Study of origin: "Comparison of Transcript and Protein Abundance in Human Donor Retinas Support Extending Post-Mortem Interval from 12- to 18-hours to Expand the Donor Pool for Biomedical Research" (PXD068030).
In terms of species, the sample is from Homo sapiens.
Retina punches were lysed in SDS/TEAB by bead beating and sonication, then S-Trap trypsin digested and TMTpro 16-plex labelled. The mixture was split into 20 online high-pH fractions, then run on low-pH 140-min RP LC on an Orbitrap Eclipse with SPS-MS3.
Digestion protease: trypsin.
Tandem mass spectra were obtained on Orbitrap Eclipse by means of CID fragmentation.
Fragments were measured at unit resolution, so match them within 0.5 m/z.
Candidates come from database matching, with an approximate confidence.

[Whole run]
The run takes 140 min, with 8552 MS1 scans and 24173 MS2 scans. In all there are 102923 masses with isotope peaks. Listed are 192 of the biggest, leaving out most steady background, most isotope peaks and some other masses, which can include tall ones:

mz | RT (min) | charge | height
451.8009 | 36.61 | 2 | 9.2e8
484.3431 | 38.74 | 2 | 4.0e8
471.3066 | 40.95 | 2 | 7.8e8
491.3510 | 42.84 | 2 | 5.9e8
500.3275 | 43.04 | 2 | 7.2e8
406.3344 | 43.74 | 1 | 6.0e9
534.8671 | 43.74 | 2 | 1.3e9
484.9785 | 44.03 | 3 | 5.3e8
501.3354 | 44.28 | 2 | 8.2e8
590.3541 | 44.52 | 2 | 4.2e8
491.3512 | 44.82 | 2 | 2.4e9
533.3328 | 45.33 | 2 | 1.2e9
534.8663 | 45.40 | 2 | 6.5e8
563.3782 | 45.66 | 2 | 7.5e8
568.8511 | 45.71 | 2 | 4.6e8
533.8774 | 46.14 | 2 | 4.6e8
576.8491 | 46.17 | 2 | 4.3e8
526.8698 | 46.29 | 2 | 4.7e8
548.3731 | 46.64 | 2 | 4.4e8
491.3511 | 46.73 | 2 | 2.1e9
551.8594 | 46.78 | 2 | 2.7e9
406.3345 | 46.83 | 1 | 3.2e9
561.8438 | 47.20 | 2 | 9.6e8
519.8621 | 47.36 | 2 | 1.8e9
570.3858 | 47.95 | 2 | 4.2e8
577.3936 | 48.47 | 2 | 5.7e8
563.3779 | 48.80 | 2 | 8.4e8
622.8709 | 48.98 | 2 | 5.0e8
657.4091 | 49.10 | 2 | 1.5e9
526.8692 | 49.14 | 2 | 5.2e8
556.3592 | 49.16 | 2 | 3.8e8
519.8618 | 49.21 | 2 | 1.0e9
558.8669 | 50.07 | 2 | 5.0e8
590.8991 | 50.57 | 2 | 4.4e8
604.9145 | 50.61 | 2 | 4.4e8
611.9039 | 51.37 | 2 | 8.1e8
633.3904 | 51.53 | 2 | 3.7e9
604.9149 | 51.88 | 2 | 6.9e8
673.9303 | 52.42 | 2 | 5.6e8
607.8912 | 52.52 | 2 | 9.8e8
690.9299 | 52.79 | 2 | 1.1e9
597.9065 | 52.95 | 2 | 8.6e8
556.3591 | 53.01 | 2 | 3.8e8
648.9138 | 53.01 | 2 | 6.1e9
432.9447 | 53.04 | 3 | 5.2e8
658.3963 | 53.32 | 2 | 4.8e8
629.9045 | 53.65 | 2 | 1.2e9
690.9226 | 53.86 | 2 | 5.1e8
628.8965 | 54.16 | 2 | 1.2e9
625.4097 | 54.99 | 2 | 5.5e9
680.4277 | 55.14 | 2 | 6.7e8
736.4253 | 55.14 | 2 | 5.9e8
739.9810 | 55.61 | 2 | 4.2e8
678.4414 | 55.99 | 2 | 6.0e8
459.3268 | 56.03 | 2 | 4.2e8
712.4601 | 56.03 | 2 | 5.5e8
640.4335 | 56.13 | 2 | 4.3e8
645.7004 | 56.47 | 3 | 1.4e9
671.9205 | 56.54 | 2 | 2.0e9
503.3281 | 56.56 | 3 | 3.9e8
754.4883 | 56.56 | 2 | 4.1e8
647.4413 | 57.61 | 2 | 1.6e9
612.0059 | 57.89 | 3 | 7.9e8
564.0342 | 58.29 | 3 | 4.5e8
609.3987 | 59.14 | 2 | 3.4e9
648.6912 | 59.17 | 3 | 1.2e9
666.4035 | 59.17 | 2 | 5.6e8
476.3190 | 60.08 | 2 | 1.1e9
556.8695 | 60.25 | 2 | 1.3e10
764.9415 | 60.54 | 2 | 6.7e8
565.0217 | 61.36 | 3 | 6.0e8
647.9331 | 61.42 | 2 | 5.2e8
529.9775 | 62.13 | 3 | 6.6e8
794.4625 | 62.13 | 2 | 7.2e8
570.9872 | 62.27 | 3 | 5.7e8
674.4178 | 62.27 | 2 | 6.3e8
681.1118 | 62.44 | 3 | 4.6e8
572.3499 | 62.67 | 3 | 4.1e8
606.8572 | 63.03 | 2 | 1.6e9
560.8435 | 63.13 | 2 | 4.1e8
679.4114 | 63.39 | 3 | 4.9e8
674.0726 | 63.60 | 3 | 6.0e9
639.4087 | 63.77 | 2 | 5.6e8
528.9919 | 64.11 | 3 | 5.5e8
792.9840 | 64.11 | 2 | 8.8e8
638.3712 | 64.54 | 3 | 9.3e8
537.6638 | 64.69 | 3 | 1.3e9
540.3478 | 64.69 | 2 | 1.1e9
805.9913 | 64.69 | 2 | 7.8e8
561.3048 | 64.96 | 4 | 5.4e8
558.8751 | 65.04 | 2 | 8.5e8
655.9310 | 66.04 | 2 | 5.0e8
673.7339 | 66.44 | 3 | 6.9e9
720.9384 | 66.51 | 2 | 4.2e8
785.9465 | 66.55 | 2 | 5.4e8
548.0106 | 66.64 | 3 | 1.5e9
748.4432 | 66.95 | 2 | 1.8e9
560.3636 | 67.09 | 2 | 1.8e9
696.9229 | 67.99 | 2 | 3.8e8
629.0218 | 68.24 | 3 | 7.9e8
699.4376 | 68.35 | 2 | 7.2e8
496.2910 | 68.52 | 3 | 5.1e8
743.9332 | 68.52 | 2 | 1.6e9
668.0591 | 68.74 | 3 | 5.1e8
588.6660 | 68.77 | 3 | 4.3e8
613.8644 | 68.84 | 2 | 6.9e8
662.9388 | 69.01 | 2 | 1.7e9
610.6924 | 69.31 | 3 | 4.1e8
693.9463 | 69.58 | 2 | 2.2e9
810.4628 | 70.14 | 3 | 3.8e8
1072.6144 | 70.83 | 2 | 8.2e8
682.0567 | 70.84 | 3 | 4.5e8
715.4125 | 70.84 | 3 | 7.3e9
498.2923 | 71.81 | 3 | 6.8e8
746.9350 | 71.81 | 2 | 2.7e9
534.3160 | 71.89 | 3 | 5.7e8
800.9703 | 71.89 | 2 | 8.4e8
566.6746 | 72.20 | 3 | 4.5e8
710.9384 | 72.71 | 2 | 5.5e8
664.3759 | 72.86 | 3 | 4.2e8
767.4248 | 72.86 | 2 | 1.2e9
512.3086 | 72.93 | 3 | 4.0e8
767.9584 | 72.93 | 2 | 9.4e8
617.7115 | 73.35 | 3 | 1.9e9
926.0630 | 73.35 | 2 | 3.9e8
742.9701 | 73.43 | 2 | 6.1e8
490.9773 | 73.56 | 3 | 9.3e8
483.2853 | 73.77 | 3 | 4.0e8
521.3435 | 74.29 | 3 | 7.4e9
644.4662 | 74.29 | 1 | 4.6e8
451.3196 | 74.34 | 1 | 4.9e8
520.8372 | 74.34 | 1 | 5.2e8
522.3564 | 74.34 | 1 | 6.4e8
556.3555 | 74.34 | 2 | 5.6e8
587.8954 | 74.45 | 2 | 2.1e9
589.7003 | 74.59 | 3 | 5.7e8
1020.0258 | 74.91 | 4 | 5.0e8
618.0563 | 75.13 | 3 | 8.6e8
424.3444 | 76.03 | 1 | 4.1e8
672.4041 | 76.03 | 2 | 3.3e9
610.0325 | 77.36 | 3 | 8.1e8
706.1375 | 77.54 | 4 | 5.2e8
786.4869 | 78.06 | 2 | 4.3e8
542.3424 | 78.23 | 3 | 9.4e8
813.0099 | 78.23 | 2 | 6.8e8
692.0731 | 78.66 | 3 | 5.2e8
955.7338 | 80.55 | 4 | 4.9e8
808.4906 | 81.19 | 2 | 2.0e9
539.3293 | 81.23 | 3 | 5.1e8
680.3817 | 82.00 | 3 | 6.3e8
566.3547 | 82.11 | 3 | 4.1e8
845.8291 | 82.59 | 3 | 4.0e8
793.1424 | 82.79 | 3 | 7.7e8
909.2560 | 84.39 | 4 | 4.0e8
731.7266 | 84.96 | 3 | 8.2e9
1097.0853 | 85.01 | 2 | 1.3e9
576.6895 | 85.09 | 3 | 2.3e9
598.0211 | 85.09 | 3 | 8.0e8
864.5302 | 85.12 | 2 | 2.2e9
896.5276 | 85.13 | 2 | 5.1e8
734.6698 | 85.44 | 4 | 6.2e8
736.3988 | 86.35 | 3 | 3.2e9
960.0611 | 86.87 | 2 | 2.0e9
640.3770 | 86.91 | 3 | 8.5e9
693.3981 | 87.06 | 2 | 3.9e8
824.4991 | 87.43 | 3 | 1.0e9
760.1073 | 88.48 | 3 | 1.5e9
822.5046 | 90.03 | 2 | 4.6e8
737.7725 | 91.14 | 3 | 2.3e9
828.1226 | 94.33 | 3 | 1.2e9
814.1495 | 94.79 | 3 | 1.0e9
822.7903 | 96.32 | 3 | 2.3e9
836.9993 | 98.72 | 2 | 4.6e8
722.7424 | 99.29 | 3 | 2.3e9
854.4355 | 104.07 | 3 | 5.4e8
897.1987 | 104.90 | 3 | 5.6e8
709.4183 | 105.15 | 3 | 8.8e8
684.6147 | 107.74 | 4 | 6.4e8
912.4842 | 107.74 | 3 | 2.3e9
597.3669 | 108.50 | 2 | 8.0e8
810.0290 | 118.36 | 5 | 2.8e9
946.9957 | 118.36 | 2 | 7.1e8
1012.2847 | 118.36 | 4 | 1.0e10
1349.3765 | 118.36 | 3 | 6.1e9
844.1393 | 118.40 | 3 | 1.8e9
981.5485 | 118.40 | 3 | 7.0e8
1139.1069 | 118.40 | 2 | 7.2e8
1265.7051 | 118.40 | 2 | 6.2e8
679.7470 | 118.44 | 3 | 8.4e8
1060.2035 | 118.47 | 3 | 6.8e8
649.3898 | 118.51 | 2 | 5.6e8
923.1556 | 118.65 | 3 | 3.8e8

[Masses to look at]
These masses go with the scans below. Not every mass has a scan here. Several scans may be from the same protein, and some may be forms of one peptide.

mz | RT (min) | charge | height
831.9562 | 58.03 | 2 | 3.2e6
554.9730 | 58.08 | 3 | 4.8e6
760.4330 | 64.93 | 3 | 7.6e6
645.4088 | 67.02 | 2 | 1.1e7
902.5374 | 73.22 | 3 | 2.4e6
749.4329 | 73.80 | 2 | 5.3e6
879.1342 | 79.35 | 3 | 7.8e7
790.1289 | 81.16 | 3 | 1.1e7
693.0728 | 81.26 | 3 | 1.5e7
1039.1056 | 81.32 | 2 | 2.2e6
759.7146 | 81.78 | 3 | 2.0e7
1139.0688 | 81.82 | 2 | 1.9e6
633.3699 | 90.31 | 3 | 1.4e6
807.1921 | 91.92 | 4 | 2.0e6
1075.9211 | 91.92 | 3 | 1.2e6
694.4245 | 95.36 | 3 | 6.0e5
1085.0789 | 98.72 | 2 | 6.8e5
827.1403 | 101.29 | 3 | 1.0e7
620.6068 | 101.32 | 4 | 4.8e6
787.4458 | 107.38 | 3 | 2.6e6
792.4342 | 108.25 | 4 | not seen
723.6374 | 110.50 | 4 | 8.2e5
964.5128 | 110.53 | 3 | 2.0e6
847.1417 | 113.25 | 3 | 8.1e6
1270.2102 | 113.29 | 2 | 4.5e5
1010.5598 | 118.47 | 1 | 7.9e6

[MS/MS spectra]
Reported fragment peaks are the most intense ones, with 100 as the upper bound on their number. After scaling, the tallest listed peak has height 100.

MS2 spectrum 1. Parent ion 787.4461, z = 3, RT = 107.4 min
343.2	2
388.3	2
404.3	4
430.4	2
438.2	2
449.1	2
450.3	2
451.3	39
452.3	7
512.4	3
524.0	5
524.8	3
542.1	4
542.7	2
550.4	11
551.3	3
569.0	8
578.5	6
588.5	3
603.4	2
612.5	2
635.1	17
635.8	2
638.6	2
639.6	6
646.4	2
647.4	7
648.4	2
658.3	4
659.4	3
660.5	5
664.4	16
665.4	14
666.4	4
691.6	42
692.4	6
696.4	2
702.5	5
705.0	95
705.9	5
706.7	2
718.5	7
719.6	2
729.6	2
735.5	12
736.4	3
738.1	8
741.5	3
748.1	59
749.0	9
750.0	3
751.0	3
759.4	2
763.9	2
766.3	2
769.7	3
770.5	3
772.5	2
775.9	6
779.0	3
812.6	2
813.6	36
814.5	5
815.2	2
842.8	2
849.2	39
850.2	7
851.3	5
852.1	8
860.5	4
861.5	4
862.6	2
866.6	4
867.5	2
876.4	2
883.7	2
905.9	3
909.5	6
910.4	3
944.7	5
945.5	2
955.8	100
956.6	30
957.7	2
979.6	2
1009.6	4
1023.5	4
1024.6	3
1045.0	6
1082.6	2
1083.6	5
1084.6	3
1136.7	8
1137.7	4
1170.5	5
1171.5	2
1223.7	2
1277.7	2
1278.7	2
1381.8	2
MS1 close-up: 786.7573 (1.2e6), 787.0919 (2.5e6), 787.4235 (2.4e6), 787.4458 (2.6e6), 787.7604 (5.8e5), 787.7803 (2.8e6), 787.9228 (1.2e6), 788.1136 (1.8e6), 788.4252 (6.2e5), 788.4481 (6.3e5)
Fragment annotation: y1 451.3, y2 550.4, y3 664.4, y4 735.5, y5 866.6, y8++ 603.4, b8++ 635.1, b9 1381.8, b9++ 691.6, b10++ 748.1, b11++ 813.6, b12++ 849.2, b14++ 955.8, y1 isotope 452.3, y2 isotope 551.3, y4 isotope 736.4, y5 isotope 867.5
Shortlist:
1) (tmtpro)-ALDYEQMLLLMANVK(tmtpro), probability 0.90
Source protein: Syndetin (VPS50, Q96JG6)

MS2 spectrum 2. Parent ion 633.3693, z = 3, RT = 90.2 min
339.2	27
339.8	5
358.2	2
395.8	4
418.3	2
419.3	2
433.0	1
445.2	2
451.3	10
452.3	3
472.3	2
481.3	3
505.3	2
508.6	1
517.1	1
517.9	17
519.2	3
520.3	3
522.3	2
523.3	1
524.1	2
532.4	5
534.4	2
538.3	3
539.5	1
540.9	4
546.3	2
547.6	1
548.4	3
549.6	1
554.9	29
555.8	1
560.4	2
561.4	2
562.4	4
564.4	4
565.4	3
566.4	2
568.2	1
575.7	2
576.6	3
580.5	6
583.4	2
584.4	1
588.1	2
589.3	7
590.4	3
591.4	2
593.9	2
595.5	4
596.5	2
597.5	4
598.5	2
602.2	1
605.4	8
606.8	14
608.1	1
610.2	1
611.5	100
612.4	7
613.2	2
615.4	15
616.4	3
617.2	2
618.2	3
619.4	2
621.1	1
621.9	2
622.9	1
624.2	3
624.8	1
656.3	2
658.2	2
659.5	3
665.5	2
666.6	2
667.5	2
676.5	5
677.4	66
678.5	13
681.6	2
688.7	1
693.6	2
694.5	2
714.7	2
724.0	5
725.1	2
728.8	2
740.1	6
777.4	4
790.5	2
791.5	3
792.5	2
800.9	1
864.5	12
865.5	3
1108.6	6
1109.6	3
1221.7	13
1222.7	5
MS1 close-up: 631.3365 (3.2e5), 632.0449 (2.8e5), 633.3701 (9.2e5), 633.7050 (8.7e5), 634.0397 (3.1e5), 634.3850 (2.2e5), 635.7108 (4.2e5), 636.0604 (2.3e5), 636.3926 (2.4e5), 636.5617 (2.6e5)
Fragment annotation: y1 451.3, y2 580.5, y3 677.4, y3++ 339.2, y4++ 395.8, y6++ 517.9, y7++ 561.4, b4 777.4, b5 864.5, b6++ 481.3, b7 1108.6, b7++ 554.9, b8 1221.7, b8++ 611.5, y2-H2O 562.4, y1 isotope 452.3, y3 isotope 678.5, b5 isotope 865.5, b7 isotope 1109.6, b8 isotope 1222.7
Shortlist:
1) (tmtpro)-LMDISPFLPEK(tmtpro), probability 0.99
Source protein: Microtubule cross-linking factor 1 (MTCL1, Q9Y4B5)

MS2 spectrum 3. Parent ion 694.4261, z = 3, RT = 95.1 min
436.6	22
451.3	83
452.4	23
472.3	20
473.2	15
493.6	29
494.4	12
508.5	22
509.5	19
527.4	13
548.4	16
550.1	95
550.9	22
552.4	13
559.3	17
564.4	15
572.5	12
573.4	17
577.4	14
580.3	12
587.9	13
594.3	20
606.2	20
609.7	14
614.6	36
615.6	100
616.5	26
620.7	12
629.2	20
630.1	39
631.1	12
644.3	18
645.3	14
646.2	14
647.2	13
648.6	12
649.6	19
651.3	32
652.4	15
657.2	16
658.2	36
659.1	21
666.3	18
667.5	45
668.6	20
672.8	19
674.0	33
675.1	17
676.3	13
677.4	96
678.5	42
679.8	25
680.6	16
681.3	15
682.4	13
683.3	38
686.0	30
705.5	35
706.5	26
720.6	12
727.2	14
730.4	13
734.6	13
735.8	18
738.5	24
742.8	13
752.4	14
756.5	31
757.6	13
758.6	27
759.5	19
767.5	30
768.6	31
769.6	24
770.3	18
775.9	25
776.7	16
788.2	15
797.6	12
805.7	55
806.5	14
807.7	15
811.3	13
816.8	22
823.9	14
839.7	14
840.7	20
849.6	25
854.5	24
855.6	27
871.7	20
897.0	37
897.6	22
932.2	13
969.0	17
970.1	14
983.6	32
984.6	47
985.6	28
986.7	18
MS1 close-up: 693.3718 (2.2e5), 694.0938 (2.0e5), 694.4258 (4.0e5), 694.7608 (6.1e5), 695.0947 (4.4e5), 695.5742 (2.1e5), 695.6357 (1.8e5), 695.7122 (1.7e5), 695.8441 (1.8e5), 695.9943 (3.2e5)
Fragment annotation: y4 472.3, y7 767.5, y8 854.5, y9 983.6, b4 758.6, b5 871.7, b8++ 614.6, b9++ 658.2, b12++ 805.7
Shortlist:
1) (tmtpro)-LILNINIESPVVSIPR, probability 0.90
Source protein: Intermembrane lipid transfer protein VPS13D (VPS13D, Q5THJ4)

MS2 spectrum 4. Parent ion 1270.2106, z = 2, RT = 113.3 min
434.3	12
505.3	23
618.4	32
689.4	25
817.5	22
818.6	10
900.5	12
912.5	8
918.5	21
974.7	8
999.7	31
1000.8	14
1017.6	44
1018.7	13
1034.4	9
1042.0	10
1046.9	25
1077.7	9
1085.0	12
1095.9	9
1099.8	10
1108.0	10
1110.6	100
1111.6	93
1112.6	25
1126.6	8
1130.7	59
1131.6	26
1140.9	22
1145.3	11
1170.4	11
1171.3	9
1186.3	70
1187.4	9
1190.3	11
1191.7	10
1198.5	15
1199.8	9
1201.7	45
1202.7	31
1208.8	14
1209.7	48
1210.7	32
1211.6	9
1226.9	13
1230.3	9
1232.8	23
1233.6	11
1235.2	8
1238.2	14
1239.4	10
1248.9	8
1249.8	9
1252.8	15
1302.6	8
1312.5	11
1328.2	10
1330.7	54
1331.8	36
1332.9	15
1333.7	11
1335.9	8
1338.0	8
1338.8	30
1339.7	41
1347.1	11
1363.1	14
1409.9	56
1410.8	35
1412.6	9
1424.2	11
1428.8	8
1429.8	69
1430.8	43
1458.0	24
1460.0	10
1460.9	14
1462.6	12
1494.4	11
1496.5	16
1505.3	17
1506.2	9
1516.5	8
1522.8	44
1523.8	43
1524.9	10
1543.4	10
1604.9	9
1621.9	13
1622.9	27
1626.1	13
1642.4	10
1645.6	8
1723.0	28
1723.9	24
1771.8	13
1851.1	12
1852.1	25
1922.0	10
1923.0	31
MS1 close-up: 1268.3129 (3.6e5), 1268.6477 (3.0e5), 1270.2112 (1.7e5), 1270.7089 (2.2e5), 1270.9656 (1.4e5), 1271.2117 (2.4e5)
Fragment annotation: y7 912.5, y9 1110.6, y10 1209.7, y11 1338.8, y12 1409.9, y13 1522.8, y14 1621.9, y15 1723.0, y17 1922.0, b1 434.3, b2 505.3, b3 618.4, b4 689.4, b5 817.5, b6 918.5, b7 1017.6, b8 1130.7, b9 1201.7, b10 1330.7, b11 1429.8, y14-NH3 1604.9, b6-H2O 900.5, b7-H2O 999.7, b15-NH3 1852.1, y16 or b15-H2O 1851.1, b5 isotope 818.6, b7-H2O isotope 1000.8, b7 isotope 1018.7, b8 isotope 1131.6, b9 isotope 1202.7, y10 isotope 1210.7, b10 isotope 1331.8, y12 isotope 1410.8, b11 isotope 1430.8, y13 isotope 1523.8, y15 isotope 1723.9
Shortlist:
1) (tmtpro)-EALAQTVLAEVPTQLVSYFR, probability 0.99
Source protein: Copine-1 (CPNE1, Q99829)

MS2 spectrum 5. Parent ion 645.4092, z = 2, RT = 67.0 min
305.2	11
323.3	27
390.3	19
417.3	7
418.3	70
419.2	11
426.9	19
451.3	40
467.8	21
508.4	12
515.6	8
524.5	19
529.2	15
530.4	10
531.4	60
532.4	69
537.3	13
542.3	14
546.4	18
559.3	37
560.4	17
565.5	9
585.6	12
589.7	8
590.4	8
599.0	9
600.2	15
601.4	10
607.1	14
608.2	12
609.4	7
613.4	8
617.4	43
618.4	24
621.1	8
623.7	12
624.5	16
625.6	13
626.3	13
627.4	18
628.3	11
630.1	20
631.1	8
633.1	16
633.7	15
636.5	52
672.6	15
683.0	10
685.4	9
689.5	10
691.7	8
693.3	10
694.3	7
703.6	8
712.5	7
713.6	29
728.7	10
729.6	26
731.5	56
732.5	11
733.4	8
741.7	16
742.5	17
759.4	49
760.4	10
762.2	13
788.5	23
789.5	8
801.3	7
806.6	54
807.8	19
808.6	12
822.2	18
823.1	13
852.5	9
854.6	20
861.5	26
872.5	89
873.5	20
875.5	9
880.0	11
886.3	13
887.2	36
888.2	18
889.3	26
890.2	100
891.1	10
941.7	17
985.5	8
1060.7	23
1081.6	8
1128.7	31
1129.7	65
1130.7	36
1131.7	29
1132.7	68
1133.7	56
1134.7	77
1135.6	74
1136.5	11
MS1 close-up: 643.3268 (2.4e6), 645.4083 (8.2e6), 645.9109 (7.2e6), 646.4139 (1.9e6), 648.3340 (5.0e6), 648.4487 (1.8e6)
Fragment annotation: y5 559.3, y7 759.4, y8 872.5, b1 418.3, b2 531.4, b3 618.4, b4 731.5, b6 941.7, y5-NH3 542.3, a1 390.3, a3 590.4, p-H2O++ 636.5, b1 isotope 419.2, y5 isotope 560.4, b4 isotope 732.5, y7 isotope 760.4, y8 isotope 873.5
Shortlist:
1) (tmtpro)-LLSIPISSR, probability 0.98
Source protein: Major facilitator superfamily domain-containing protein 4A (MFSD4A, Q8N468)

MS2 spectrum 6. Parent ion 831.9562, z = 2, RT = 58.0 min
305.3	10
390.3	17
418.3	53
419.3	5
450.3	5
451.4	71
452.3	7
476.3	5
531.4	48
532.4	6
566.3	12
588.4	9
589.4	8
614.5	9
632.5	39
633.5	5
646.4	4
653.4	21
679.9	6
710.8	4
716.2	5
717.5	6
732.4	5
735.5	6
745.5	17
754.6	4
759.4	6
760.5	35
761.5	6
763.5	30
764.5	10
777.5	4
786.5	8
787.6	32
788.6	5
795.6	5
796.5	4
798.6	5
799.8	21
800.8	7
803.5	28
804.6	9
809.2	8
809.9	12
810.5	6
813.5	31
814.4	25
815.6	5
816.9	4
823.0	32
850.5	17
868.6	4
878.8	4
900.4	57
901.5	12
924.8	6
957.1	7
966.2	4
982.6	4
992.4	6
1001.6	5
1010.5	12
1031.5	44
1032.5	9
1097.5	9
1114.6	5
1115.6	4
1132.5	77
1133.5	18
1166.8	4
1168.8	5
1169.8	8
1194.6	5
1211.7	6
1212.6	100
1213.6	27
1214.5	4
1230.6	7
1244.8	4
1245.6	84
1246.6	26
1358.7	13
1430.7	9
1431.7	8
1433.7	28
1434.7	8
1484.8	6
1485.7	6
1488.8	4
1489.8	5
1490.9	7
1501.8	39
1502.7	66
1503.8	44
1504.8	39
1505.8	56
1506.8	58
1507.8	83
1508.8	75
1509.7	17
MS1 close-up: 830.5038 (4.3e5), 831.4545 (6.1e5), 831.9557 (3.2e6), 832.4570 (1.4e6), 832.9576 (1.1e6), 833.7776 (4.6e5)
Fragment annotation: y1 451.4, y2 566.3, y3 653.4, y4 813.5, y5 900.4, y6 1031.5, y7 1132.5, y8 1245.6, b1 418.3, b2 531.4, b3 632.5, b4 763.5, b5 850.5, b6 1010.5, b7 1097.5, b8 1212.6, y7-H2O 1114.6, b3-H2O 614.5, b4-H2O 745.5, b8-H2O 1194.6, a1 390.3, a4 735.5, a6 982.6, p-H2O++ 823.0, b1 isotope 419.3, y1 isotope 452.3, b2 isotope 532.4, b3 isotope 633.5, b4 isotope 764.5, y5 isotope 901.5, y6 isotope 1032.5, y7 isotope 1133.5, b8 isotope 1213.6, y8 isotope 1246.6
Shortlist:
1) (tmtpro)-LLTMSC(cam)SDK(tmtpro), probability 0.99
Source protein: Double-stranded RNA-specific editase 1 (ADARB1, P78563)

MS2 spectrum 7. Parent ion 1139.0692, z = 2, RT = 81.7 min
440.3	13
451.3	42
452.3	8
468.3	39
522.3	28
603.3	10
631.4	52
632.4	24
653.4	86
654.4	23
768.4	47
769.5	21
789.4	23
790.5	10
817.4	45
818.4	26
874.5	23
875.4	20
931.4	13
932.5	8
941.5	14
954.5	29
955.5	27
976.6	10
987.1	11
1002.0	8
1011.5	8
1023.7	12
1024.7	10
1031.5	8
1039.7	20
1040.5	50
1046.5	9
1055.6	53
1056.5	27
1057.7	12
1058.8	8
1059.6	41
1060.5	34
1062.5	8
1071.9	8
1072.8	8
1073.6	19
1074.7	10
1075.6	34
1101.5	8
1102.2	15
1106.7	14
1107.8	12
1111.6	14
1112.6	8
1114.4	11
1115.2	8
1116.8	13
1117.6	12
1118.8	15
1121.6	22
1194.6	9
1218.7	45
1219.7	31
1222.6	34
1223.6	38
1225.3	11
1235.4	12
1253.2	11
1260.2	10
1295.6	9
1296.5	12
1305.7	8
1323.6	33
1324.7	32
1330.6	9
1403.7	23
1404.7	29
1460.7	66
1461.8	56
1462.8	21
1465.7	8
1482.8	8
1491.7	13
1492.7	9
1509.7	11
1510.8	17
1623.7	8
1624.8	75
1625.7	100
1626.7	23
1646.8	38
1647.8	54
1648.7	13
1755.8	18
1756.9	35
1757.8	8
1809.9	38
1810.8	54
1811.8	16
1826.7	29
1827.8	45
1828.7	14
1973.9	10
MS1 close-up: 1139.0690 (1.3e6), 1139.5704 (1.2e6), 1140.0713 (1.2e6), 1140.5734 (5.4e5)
Fragment annotation: y1 451.3, y2 522.3, y3 653.4, y4 768.4, y5 954.5, y6 1055.6, y7 1218.7, y9 1403.7, y10 1460.7, y11 1646.8, y12 1809.9, b1 468.3, b2 631.4, b3 817.4, b4 874.5, b5 931.4, b6 1059.6, b7 1222.6, b8 1323.6, b9 1509.7, b10 1624.8, b11 1755.8, b12 1826.7, b8-H2O 1305.7, b9-H2O 1491.7, a1 440.3, a2 603.3, a3 789.4, a7 1194.6, a8 1295.6, y1 isotope 452.3, b2 isotope 632.4, y3 isotope 654.4, y4 isotope 769.5, b3 isotope 818.4, b5 isotope 932.5, y6 isotope 1056.5, b6 isotope 1060.5, y7 isotope 1219.7, b8 isotope 1324.7, y10 isotope 1461.8
Shortlist:
1) (tmtpro)-YYWGGQYTWDMAK(tmtpro), probability 0.99
Source protein: Fibrinogen beta chain (FGB, P02675)

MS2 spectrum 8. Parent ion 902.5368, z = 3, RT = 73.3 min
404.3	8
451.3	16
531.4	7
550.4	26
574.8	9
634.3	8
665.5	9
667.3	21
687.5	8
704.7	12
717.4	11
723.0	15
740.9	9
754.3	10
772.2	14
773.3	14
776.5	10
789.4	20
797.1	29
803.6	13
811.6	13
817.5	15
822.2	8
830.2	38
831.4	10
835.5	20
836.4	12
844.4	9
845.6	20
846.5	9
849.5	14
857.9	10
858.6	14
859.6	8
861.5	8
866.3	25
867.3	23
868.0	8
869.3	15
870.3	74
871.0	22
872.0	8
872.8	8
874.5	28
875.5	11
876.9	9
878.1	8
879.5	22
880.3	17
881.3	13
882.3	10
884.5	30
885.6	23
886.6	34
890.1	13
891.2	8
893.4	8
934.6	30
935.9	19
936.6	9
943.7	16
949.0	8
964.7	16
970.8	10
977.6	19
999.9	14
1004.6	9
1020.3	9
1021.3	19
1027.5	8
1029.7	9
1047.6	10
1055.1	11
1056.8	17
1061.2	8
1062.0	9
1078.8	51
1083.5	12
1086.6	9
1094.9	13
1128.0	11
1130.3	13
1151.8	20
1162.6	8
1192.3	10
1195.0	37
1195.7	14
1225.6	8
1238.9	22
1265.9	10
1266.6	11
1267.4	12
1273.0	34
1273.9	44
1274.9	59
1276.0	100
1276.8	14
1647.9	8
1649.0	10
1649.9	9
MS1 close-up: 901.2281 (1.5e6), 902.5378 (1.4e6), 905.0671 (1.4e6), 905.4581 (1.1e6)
Fragment annotation: y1 451.3, y2 550.4, y3 665.5, y5 835.5, y8 1225.6, y12++ 803.6, y18++ 1151.8, b1 404.3, b4 773.3, b11++ 740.9, b13++ 879.5, b15++ 964.7, b16++ 1021.3, b17++ 1078.8, b18++ 1128.0, y5-H2O 817.5, b7-NH3 1083.5, y5 isotope 836.4
Shortlist:
1) (tmtpro)-VIQQGNRPGLIYNIGIDVK(tmtpro), probability 0.99
Source protein: Intermembrane lipid transfer protein VPS13D (VPS13D, Q5THJ4)

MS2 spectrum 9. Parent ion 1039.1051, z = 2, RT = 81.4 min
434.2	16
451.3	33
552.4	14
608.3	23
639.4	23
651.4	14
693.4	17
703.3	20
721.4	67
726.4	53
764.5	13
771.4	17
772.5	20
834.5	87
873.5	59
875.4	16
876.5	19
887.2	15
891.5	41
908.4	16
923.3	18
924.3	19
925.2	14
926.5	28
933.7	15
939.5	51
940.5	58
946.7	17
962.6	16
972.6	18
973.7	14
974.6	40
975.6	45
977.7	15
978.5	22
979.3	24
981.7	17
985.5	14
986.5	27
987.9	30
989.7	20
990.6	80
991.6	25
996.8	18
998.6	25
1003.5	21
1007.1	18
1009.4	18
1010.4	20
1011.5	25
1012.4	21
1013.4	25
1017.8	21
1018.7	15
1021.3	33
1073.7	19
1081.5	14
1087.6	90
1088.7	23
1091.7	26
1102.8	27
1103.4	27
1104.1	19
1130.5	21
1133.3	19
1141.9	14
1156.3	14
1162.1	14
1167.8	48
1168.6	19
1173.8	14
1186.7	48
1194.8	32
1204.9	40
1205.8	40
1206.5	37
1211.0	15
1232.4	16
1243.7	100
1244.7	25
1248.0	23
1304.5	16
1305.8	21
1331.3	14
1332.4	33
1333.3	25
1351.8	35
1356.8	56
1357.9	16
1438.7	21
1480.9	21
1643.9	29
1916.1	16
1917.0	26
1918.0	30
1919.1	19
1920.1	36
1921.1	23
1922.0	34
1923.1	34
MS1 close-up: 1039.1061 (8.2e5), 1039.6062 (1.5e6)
Fragment annotation: y1 451.3, y2 552.4, y3 639.4, y4 726.4, y5 873.5, y6 986.5, y7 1087.6, y8 1186.7, y9 1243.7, y10 1356.8, y13 1643.9, b1 434.2, b3 608.3, b4 721.4, b5 834.5, b6 891.5, b7 990.6, b8 1091.7, b10 1351.8, b11 1438.7, b4-H2O 703.3, b7-H2O 972.6, b8-H2O 1073.7, a4 693.4, a7 962.6, b7-H2O isotope 973.7, b7 isotope 991.6, y7 isotope 1088.7, y9 isotope 1244.7, y10 isotope 1357.9
Shortlist:
1) (tmtpro)-ESSIIGVTLFSSTK(tmtpro), probability 0.99
Source protein: Quinone oxidoreductase (CRYZ, Q08257)

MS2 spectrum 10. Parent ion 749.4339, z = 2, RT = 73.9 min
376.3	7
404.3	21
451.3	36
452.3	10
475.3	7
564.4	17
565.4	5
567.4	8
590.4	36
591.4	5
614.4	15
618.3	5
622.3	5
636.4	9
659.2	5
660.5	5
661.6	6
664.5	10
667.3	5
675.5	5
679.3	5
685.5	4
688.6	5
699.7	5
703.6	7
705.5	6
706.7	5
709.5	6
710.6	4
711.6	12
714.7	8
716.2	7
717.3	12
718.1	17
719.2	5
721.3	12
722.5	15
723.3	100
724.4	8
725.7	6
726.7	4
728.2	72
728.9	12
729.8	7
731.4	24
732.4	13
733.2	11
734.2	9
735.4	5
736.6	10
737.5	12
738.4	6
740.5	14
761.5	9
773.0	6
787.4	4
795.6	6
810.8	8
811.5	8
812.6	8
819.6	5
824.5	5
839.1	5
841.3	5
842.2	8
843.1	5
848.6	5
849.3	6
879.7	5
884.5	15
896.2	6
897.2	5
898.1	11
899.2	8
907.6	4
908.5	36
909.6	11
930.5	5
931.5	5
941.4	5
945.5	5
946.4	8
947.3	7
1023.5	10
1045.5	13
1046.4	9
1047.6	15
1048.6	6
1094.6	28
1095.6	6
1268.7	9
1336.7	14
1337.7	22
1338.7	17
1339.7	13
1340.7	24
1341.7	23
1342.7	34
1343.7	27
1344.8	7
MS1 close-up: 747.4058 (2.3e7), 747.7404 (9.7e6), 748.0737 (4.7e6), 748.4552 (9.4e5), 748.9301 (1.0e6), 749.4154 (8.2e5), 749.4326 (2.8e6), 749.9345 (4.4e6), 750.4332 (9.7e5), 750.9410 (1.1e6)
Fragment annotation: y1 451.3, y2 614.4, y3 761.5, y4 908.5, y5 1023.5, y6 1094.6, b1 404.3, b2 475.3, b3 590.4, b4 737.5, b5 884.5, b6 1047.6, a1 376.3, p-H2O++ 740.5, y1 isotope 452.3, b3 isotope 591.4, b4 isotope 738.4, y4 isotope 909.6, b6 isotope 1048.6, y6 isotope 1095.6
Shortlist:
1) (tmtpro)-VADFFYK(tmtpro), probability 0.98
Source protein: Intermembrane lipid transfer protein VPS13D (VPS13D, Q5THJ4)

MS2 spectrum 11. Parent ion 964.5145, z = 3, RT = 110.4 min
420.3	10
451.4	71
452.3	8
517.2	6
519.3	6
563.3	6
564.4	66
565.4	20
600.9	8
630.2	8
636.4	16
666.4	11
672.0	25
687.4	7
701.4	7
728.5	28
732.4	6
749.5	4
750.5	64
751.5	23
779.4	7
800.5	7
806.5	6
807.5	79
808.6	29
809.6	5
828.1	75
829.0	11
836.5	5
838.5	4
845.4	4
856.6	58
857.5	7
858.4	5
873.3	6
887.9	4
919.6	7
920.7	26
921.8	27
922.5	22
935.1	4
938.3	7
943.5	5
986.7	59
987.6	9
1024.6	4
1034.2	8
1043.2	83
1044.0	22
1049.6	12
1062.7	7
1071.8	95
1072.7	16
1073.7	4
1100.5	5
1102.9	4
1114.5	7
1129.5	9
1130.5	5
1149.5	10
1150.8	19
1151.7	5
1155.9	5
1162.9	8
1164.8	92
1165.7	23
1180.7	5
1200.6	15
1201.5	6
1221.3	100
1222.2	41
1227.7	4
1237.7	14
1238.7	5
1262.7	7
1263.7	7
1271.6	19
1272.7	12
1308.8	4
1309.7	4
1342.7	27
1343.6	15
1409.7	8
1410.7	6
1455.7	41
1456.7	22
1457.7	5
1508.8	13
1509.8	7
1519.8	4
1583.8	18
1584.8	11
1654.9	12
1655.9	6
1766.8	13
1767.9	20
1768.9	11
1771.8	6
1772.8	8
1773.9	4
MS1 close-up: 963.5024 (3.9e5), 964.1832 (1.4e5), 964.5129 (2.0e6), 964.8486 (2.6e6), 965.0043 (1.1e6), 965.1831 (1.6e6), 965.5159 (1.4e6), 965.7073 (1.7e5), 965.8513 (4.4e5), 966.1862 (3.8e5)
Fragment annotation: y1 451.4, y2 564.4, y3 750.5, y4 807.5, y5 920.7, y6 1049.6, y7 1180.7, y8 1237.7, y9 1308.8, b2 563.3, b4 838.5, b6 1129.5, b7 1200.6, b8 1271.6, b8++ 636.4, b9 1342.7, b9++ 672.0, b10 1455.7, b10++ 728.5, b11 1583.8, b12 1654.9, b12++ 828.1, b13++ 856.6, b14++ 921.8, b15++ 986.7, b16++ 1043.2, b17++ 1071.8, b18++ 1164.8, b19++ 1221.3, b17-H2O++ 1062.7, y1 isotope 452.3, y2 isotope 565.4, y3 isotope 751.5, y4 isotope 808.6, b6 isotope 1130.5, b7 isotope 1201.5, y8 isotope 1238.7, b8 isotope 1272.7, y9 isotope 1309.7, b9 isotope 1343.6, b10 isotope 1456.7, b11 isotope 1584.8, b12 isotope 1655.9
Shortlist:
1) (tmtpro)-EEFQQYAAALQAGMEIGWLK(tmtpro), probability 0.99
Source protein: Quinone oxidoreductase (CRYZ, Q08257)

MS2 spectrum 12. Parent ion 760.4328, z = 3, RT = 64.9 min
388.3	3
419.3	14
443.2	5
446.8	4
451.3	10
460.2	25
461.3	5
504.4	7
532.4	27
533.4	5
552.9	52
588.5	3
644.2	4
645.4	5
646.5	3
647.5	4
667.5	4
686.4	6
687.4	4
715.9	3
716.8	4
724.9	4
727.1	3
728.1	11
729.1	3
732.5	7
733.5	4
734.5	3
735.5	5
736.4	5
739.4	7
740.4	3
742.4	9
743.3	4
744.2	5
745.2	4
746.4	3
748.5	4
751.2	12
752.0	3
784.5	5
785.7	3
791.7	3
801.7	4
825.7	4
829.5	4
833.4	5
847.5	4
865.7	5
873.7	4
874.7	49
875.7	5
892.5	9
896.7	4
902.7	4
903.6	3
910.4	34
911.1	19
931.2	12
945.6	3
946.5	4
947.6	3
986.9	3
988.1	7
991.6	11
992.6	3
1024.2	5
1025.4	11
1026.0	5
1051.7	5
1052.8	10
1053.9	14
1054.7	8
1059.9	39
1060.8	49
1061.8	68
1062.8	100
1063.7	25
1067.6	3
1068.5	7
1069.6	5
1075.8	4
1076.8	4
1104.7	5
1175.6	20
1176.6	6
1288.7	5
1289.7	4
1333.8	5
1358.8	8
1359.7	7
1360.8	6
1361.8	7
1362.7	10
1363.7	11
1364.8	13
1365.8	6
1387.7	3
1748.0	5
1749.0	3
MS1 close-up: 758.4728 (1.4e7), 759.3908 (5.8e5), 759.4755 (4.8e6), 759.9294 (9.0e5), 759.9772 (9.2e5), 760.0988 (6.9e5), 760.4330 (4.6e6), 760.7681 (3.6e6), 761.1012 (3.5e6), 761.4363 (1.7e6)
Fragment annotation: y4 460.2, y5 892.5, y5++ 446.8, y6 991.6, y7 1104.7, y7++ 552.9, y9 1333.8, y9++ 667.5, y13 1748.0, y13++ 874.7, y14++ 931.2, b1 419.3, b2 532.4, b5 847.5, b6 946.5, b7 1060.8, b8 1175.6, b8++ 588.5, b9 1288.7, b10 1387.7, b11++ 910.4, y4-NH3 443.2, b4-H2O 742.4, b5-H2O 829.5, a2 504.4, y4 isotope 461.3, b2 isotope 533.4, b4-H2O isotope 743.3, b6 isotope 947.6, y6 isotope 992.6, b8 isotope 1176.6, b9 isotope 1289.7, y13 isotope 1749.0
Shortlist:
1) (tmtpro)-NIPMSVNDIVK(tmtpro)PGMR, probability 0.99
Source protein: DnaJ homolog subfamily B member 4 (DNAJB4, Q9UDY4)

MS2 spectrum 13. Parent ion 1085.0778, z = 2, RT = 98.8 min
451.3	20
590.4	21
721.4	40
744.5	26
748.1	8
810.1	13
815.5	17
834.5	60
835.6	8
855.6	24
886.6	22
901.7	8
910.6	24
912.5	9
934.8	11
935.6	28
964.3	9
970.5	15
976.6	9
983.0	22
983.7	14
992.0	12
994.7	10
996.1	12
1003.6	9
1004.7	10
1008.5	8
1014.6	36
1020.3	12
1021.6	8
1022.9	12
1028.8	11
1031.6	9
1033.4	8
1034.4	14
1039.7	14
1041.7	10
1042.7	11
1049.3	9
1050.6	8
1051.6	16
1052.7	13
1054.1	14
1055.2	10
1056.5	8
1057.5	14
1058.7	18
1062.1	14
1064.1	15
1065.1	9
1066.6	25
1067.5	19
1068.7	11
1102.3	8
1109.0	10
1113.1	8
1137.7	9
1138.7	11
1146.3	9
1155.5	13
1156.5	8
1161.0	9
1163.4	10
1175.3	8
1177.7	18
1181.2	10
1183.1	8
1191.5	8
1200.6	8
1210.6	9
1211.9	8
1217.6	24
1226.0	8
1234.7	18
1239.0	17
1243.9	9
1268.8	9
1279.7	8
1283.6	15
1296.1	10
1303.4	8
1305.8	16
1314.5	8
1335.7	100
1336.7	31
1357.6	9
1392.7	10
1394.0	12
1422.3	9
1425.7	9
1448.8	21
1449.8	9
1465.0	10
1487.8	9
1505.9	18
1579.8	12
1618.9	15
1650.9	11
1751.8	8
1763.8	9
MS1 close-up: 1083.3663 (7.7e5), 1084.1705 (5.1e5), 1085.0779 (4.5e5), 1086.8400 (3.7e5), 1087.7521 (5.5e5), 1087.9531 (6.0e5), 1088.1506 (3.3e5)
Fragment annotation: y7 935.6, y8 1050.6, y11 1335.7, y12 1448.8, y13 1579.8, y14 1650.9, y15 1763.8, b3 590.4, b4 721.4, b5 834.5, b9 1234.7, b7-H2O 970.5, b5 isotope 835.6, y11 isotope 1336.7, y12 isotope 1449.8
Shortlist:
1) (tmtpro)-TLAMLPGMDLQYVAWR, probability 0.99
Source protein: Protein O-linked-mannose beta-1,4-N-acetylglucosaminyltransferase 2 (POMGNT2, Q8NAT1)

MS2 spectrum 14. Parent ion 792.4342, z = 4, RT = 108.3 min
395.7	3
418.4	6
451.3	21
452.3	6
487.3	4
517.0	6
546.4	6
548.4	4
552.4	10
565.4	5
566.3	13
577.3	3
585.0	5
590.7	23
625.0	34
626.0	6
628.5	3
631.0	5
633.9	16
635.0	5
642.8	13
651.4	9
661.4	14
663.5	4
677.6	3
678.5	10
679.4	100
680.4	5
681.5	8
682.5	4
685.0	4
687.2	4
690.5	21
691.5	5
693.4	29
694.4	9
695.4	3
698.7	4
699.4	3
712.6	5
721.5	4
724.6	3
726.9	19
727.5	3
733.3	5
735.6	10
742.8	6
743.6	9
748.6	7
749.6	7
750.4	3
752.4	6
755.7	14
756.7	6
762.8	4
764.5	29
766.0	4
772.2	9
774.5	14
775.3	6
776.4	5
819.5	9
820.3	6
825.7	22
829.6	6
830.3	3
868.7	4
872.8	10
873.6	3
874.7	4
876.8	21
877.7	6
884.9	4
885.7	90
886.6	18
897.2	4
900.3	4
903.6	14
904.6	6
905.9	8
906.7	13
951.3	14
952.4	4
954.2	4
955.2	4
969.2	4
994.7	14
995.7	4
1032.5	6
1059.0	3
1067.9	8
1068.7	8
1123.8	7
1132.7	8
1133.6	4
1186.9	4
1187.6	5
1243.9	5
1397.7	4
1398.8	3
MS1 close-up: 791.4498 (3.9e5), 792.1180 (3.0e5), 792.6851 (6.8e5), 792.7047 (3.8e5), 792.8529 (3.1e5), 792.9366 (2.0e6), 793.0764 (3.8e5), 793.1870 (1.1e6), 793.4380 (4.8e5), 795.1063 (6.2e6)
Fragment annotation: y1 451.3, y2 552.4, y3 681.5, y12++ 885.7, y13++ 951.3, y14++ 994.7, y16++ 1132.7, y16+++ 755.7, y18+++ 825.7, b1 418.4, b2 546.4, b3 693.4, b5 903.6, b6 1032.5, b8++ 633.9, b9 1397.7, y12-H2O++ 876.8, y12+++ or b7++ 590.7, y1 isotope 452.3, y3 isotope 682.5, b3 isotope 694.4, b5 isotope 904.6, b9 isotope 1398.8
Shortlist:
1) (tmtpro)-IQFPIEM(ox)SMPWILTDHILETK(tmtpro), probability 0.90
2) (tmtpro)-IQFPIEMSM(ox)PWILTDHILETK(tmtpro), probability 0.10
The fragments leave the site open.
Source protein: Cytoplasmic FMR1-interacting protein 2 (CYFIP2, Q96F07) (or a close relative)

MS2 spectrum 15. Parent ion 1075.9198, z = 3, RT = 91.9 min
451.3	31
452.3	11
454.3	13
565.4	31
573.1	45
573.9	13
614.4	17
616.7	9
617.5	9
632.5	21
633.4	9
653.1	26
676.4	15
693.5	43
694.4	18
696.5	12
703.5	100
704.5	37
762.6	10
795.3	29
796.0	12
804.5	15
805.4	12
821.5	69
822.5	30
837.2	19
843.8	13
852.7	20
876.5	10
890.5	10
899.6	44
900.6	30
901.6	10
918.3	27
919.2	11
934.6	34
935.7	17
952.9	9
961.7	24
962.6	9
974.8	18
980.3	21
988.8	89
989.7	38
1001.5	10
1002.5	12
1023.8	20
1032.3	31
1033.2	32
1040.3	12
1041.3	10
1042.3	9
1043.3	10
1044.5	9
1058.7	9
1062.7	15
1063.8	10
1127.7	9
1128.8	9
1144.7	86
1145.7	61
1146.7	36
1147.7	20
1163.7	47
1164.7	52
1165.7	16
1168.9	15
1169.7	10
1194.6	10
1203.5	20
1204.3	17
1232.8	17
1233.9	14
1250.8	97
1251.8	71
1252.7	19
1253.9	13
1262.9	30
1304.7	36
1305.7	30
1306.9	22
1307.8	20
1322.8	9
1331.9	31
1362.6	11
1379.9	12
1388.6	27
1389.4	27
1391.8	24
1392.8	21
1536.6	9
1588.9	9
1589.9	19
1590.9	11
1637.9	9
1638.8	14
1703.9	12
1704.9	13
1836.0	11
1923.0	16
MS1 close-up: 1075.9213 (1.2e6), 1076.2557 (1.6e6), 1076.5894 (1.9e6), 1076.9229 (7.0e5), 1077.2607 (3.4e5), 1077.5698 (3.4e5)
Fragment annotation: y1 451.3, y2 565.4, y3 693.5, y4 821.5, y5 934.6, y7 1144.7, y7++ 573.1, y8 1304.7, y8++ 653.1, y9 1391.8, y9++ 696.5, y11 1637.9, y14++ 988.8, y15++ 1032.3, b3 632.5, b4 703.5, b6 899.6, b7 1062.7, b8 1163.7, b9 1250.8, b12 1588.9, b12++ 795.3, b13 1703.9, b13++ 852.7, b14++ 918.3, b15++ 961.7, y3-NH3 676.4, y4-NH3 804.5, y7-NH3 1127.7, b3-H2O 614.4, b9-H2O 1232.8, y1 isotope 452.3, b3 isotope 633.4, y3 isotope 694.4, b4 isotope 704.5, y4 isotope 822.5, b6 isotope 900.6, y5 isotope 935.7, b7 isotope 1063.8, y7 isotope 1145.7, b9-H2O isotope 1233.9, b9 isotope 1251.8, y8 isotope 1305.7, y9 isotope 1392.8, b13 isotope 1704.9
Shortlist:
1) (tmtpro)-LTLAPVYTSPQLDMSC(cam)PLLQQNK(tmtpro), probability 0.99
Source protein: Nuclear pore membrane glycoprotein 210 (NUP210, Q8TEM1)

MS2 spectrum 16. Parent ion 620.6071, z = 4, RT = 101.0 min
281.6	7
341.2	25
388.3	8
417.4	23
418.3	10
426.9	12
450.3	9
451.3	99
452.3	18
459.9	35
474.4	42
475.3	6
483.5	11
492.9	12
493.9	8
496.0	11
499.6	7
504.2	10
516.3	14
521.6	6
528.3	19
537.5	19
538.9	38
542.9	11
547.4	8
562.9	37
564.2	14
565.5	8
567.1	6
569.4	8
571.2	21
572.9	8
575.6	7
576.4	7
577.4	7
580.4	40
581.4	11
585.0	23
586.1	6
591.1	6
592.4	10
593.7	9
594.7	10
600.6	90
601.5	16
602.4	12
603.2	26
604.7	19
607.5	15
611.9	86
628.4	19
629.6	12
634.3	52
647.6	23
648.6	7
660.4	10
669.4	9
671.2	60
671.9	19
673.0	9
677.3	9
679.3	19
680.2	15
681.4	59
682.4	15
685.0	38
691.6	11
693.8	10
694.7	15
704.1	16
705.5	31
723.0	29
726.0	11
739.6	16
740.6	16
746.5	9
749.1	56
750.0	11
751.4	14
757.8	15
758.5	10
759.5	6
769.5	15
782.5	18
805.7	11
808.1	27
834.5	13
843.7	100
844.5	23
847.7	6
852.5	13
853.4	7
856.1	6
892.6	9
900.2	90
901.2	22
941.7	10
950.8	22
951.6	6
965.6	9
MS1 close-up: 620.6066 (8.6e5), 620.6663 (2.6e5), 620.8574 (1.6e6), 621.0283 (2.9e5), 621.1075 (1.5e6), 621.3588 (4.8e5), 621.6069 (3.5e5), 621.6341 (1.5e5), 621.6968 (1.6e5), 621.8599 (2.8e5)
Fragment annotation: y1 451.3, y2 580.4, y3 681.4, y10++ 693.8, b4 751.4, b5 852.5, b6 965.6, b8++ 611.9, b9++ 647.6, b10++ 704.1, b11++ 739.6, b12++ 808.1, b13++ 843.7, b14++ 900.2, b15++ 950.8, y13-H2O++ 856.1, b5-H2O or b13-H2O++ 834.5, y1 isotope 452.3, y2 isotope 581.4, y3 isotope 682.4, b5 isotope 853.4
Shortlist:
1) (tmtpro)-VEFATLQEALAHALTEK(tmtpro), probability 0.99
Source protein: Nuclear mitotic apparatus protein 1 (NUMA1, Q14980)

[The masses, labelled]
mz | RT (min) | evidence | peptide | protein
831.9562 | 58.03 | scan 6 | (tmtpro)-LLTMSC(cam)SDK(tmtpro) | ADARB1
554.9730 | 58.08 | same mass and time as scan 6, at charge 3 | (tmtpro)-LLTMSC(cam)SDK(tmtpro) | ADARB1
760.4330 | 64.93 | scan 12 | (tmtpro)-NIPMSVNDIVK(tmtpro)PGMR | DNAJB4
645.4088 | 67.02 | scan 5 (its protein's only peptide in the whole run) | (tmtpro)-LLSIPISSR | MFSD4A (rests on one peptide)
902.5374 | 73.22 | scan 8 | (tmtpro)-VIQQGNRPGLIYNIGIDVK(tmtpro) | VPS13D
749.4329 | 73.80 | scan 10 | (tmtpro)-VADFFYK(tmtpro) | VPS13D
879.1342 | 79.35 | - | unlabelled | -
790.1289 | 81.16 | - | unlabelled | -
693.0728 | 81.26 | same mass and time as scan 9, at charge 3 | (tmtpro)-ESSIIGVTLFSSTK(tmtpro) | CRYZ
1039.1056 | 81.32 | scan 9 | (tmtpro)-ESSIIGVTLFSSTK(tmtpro) | CRYZ
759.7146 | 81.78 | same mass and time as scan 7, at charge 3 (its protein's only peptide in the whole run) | (tmtpro)-YYWGGQYTWDMAK(tmtpro) | FGB (rests on one peptide)
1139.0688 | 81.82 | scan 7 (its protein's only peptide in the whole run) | (tmtpro)-YYWGGQYTWDMAK(tmtpro) | FGB (rests on one peptide)
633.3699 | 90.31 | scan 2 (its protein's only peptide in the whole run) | (tmtpro)-LMDISPFLPEK(tmtpro) | MTCL1 (rests on one peptide)
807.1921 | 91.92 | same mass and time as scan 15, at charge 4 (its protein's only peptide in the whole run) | (tmtpro)-LTLAPVYTSPQLDMSC(cam)PLLQQNK(tmtpro) | NUP210 (rests on one peptide)
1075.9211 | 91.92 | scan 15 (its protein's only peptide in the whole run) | (tmtpro)-LTLAPVYTSPQLDMSC(cam)PLLQQNK(tmtpro) | NUP210 (rests on one peptide)
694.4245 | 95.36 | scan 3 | (tmtpro)-LILNINIESPVVSIPR | VPS13D
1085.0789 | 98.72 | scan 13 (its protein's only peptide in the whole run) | (tmtpro)-TLAMLPGMDLQYVAWR | POMGNT2 (rests on one peptide)
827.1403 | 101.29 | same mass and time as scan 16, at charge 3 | (tmtpro)-VEFATLQEALAHALTEK(tmtpro) | NUMA1
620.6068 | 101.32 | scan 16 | (tmtpro)-VEFATLQEALAHALTEK(tmtpro) | NUMA1
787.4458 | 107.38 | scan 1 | (tmtpro)-ALDYEQMLLLMANVK(tmtpro) | VPS50
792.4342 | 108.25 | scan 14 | (tmtpro)-IQFPIEM(ox)SMPWILTDHILETK(tmtpro) (site uncertain) | CYFIP2 (or a close relative)
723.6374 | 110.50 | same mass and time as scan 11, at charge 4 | (tmtpro)-EEFQQYAAALQAGMEIGWLK(tmtpro) | CRYZ
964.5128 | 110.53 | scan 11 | (tmtpro)-EEFQQYAAALQAGMEIGWLK(tmtpro) | CRYZ
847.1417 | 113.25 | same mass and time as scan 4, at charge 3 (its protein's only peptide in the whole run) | (tmtpro)-EALAQTVLAEVPTQLVSYFR | CPNE1 (rests on one peptide)
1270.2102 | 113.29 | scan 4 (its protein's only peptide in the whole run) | (tmtpro)-EALAQTVLAEVPTQLVSYFR | CPNE1 (rests on one peptide)
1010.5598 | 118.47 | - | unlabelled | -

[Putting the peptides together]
- Scans 3, 8 and 10: 3 peptides of Intermembrane lipid transfer protein VPS13D (VPS13D, Q5THJ4). These scans cover residues 645-651, 1375-1390 and 3367-3385 of its 4388 residues.
- Scans 9 and 11: 2 peptides of Quinone oxidoreductase (CRYZ, Q08257). These scans cover residues 263-296 of its 329 residues.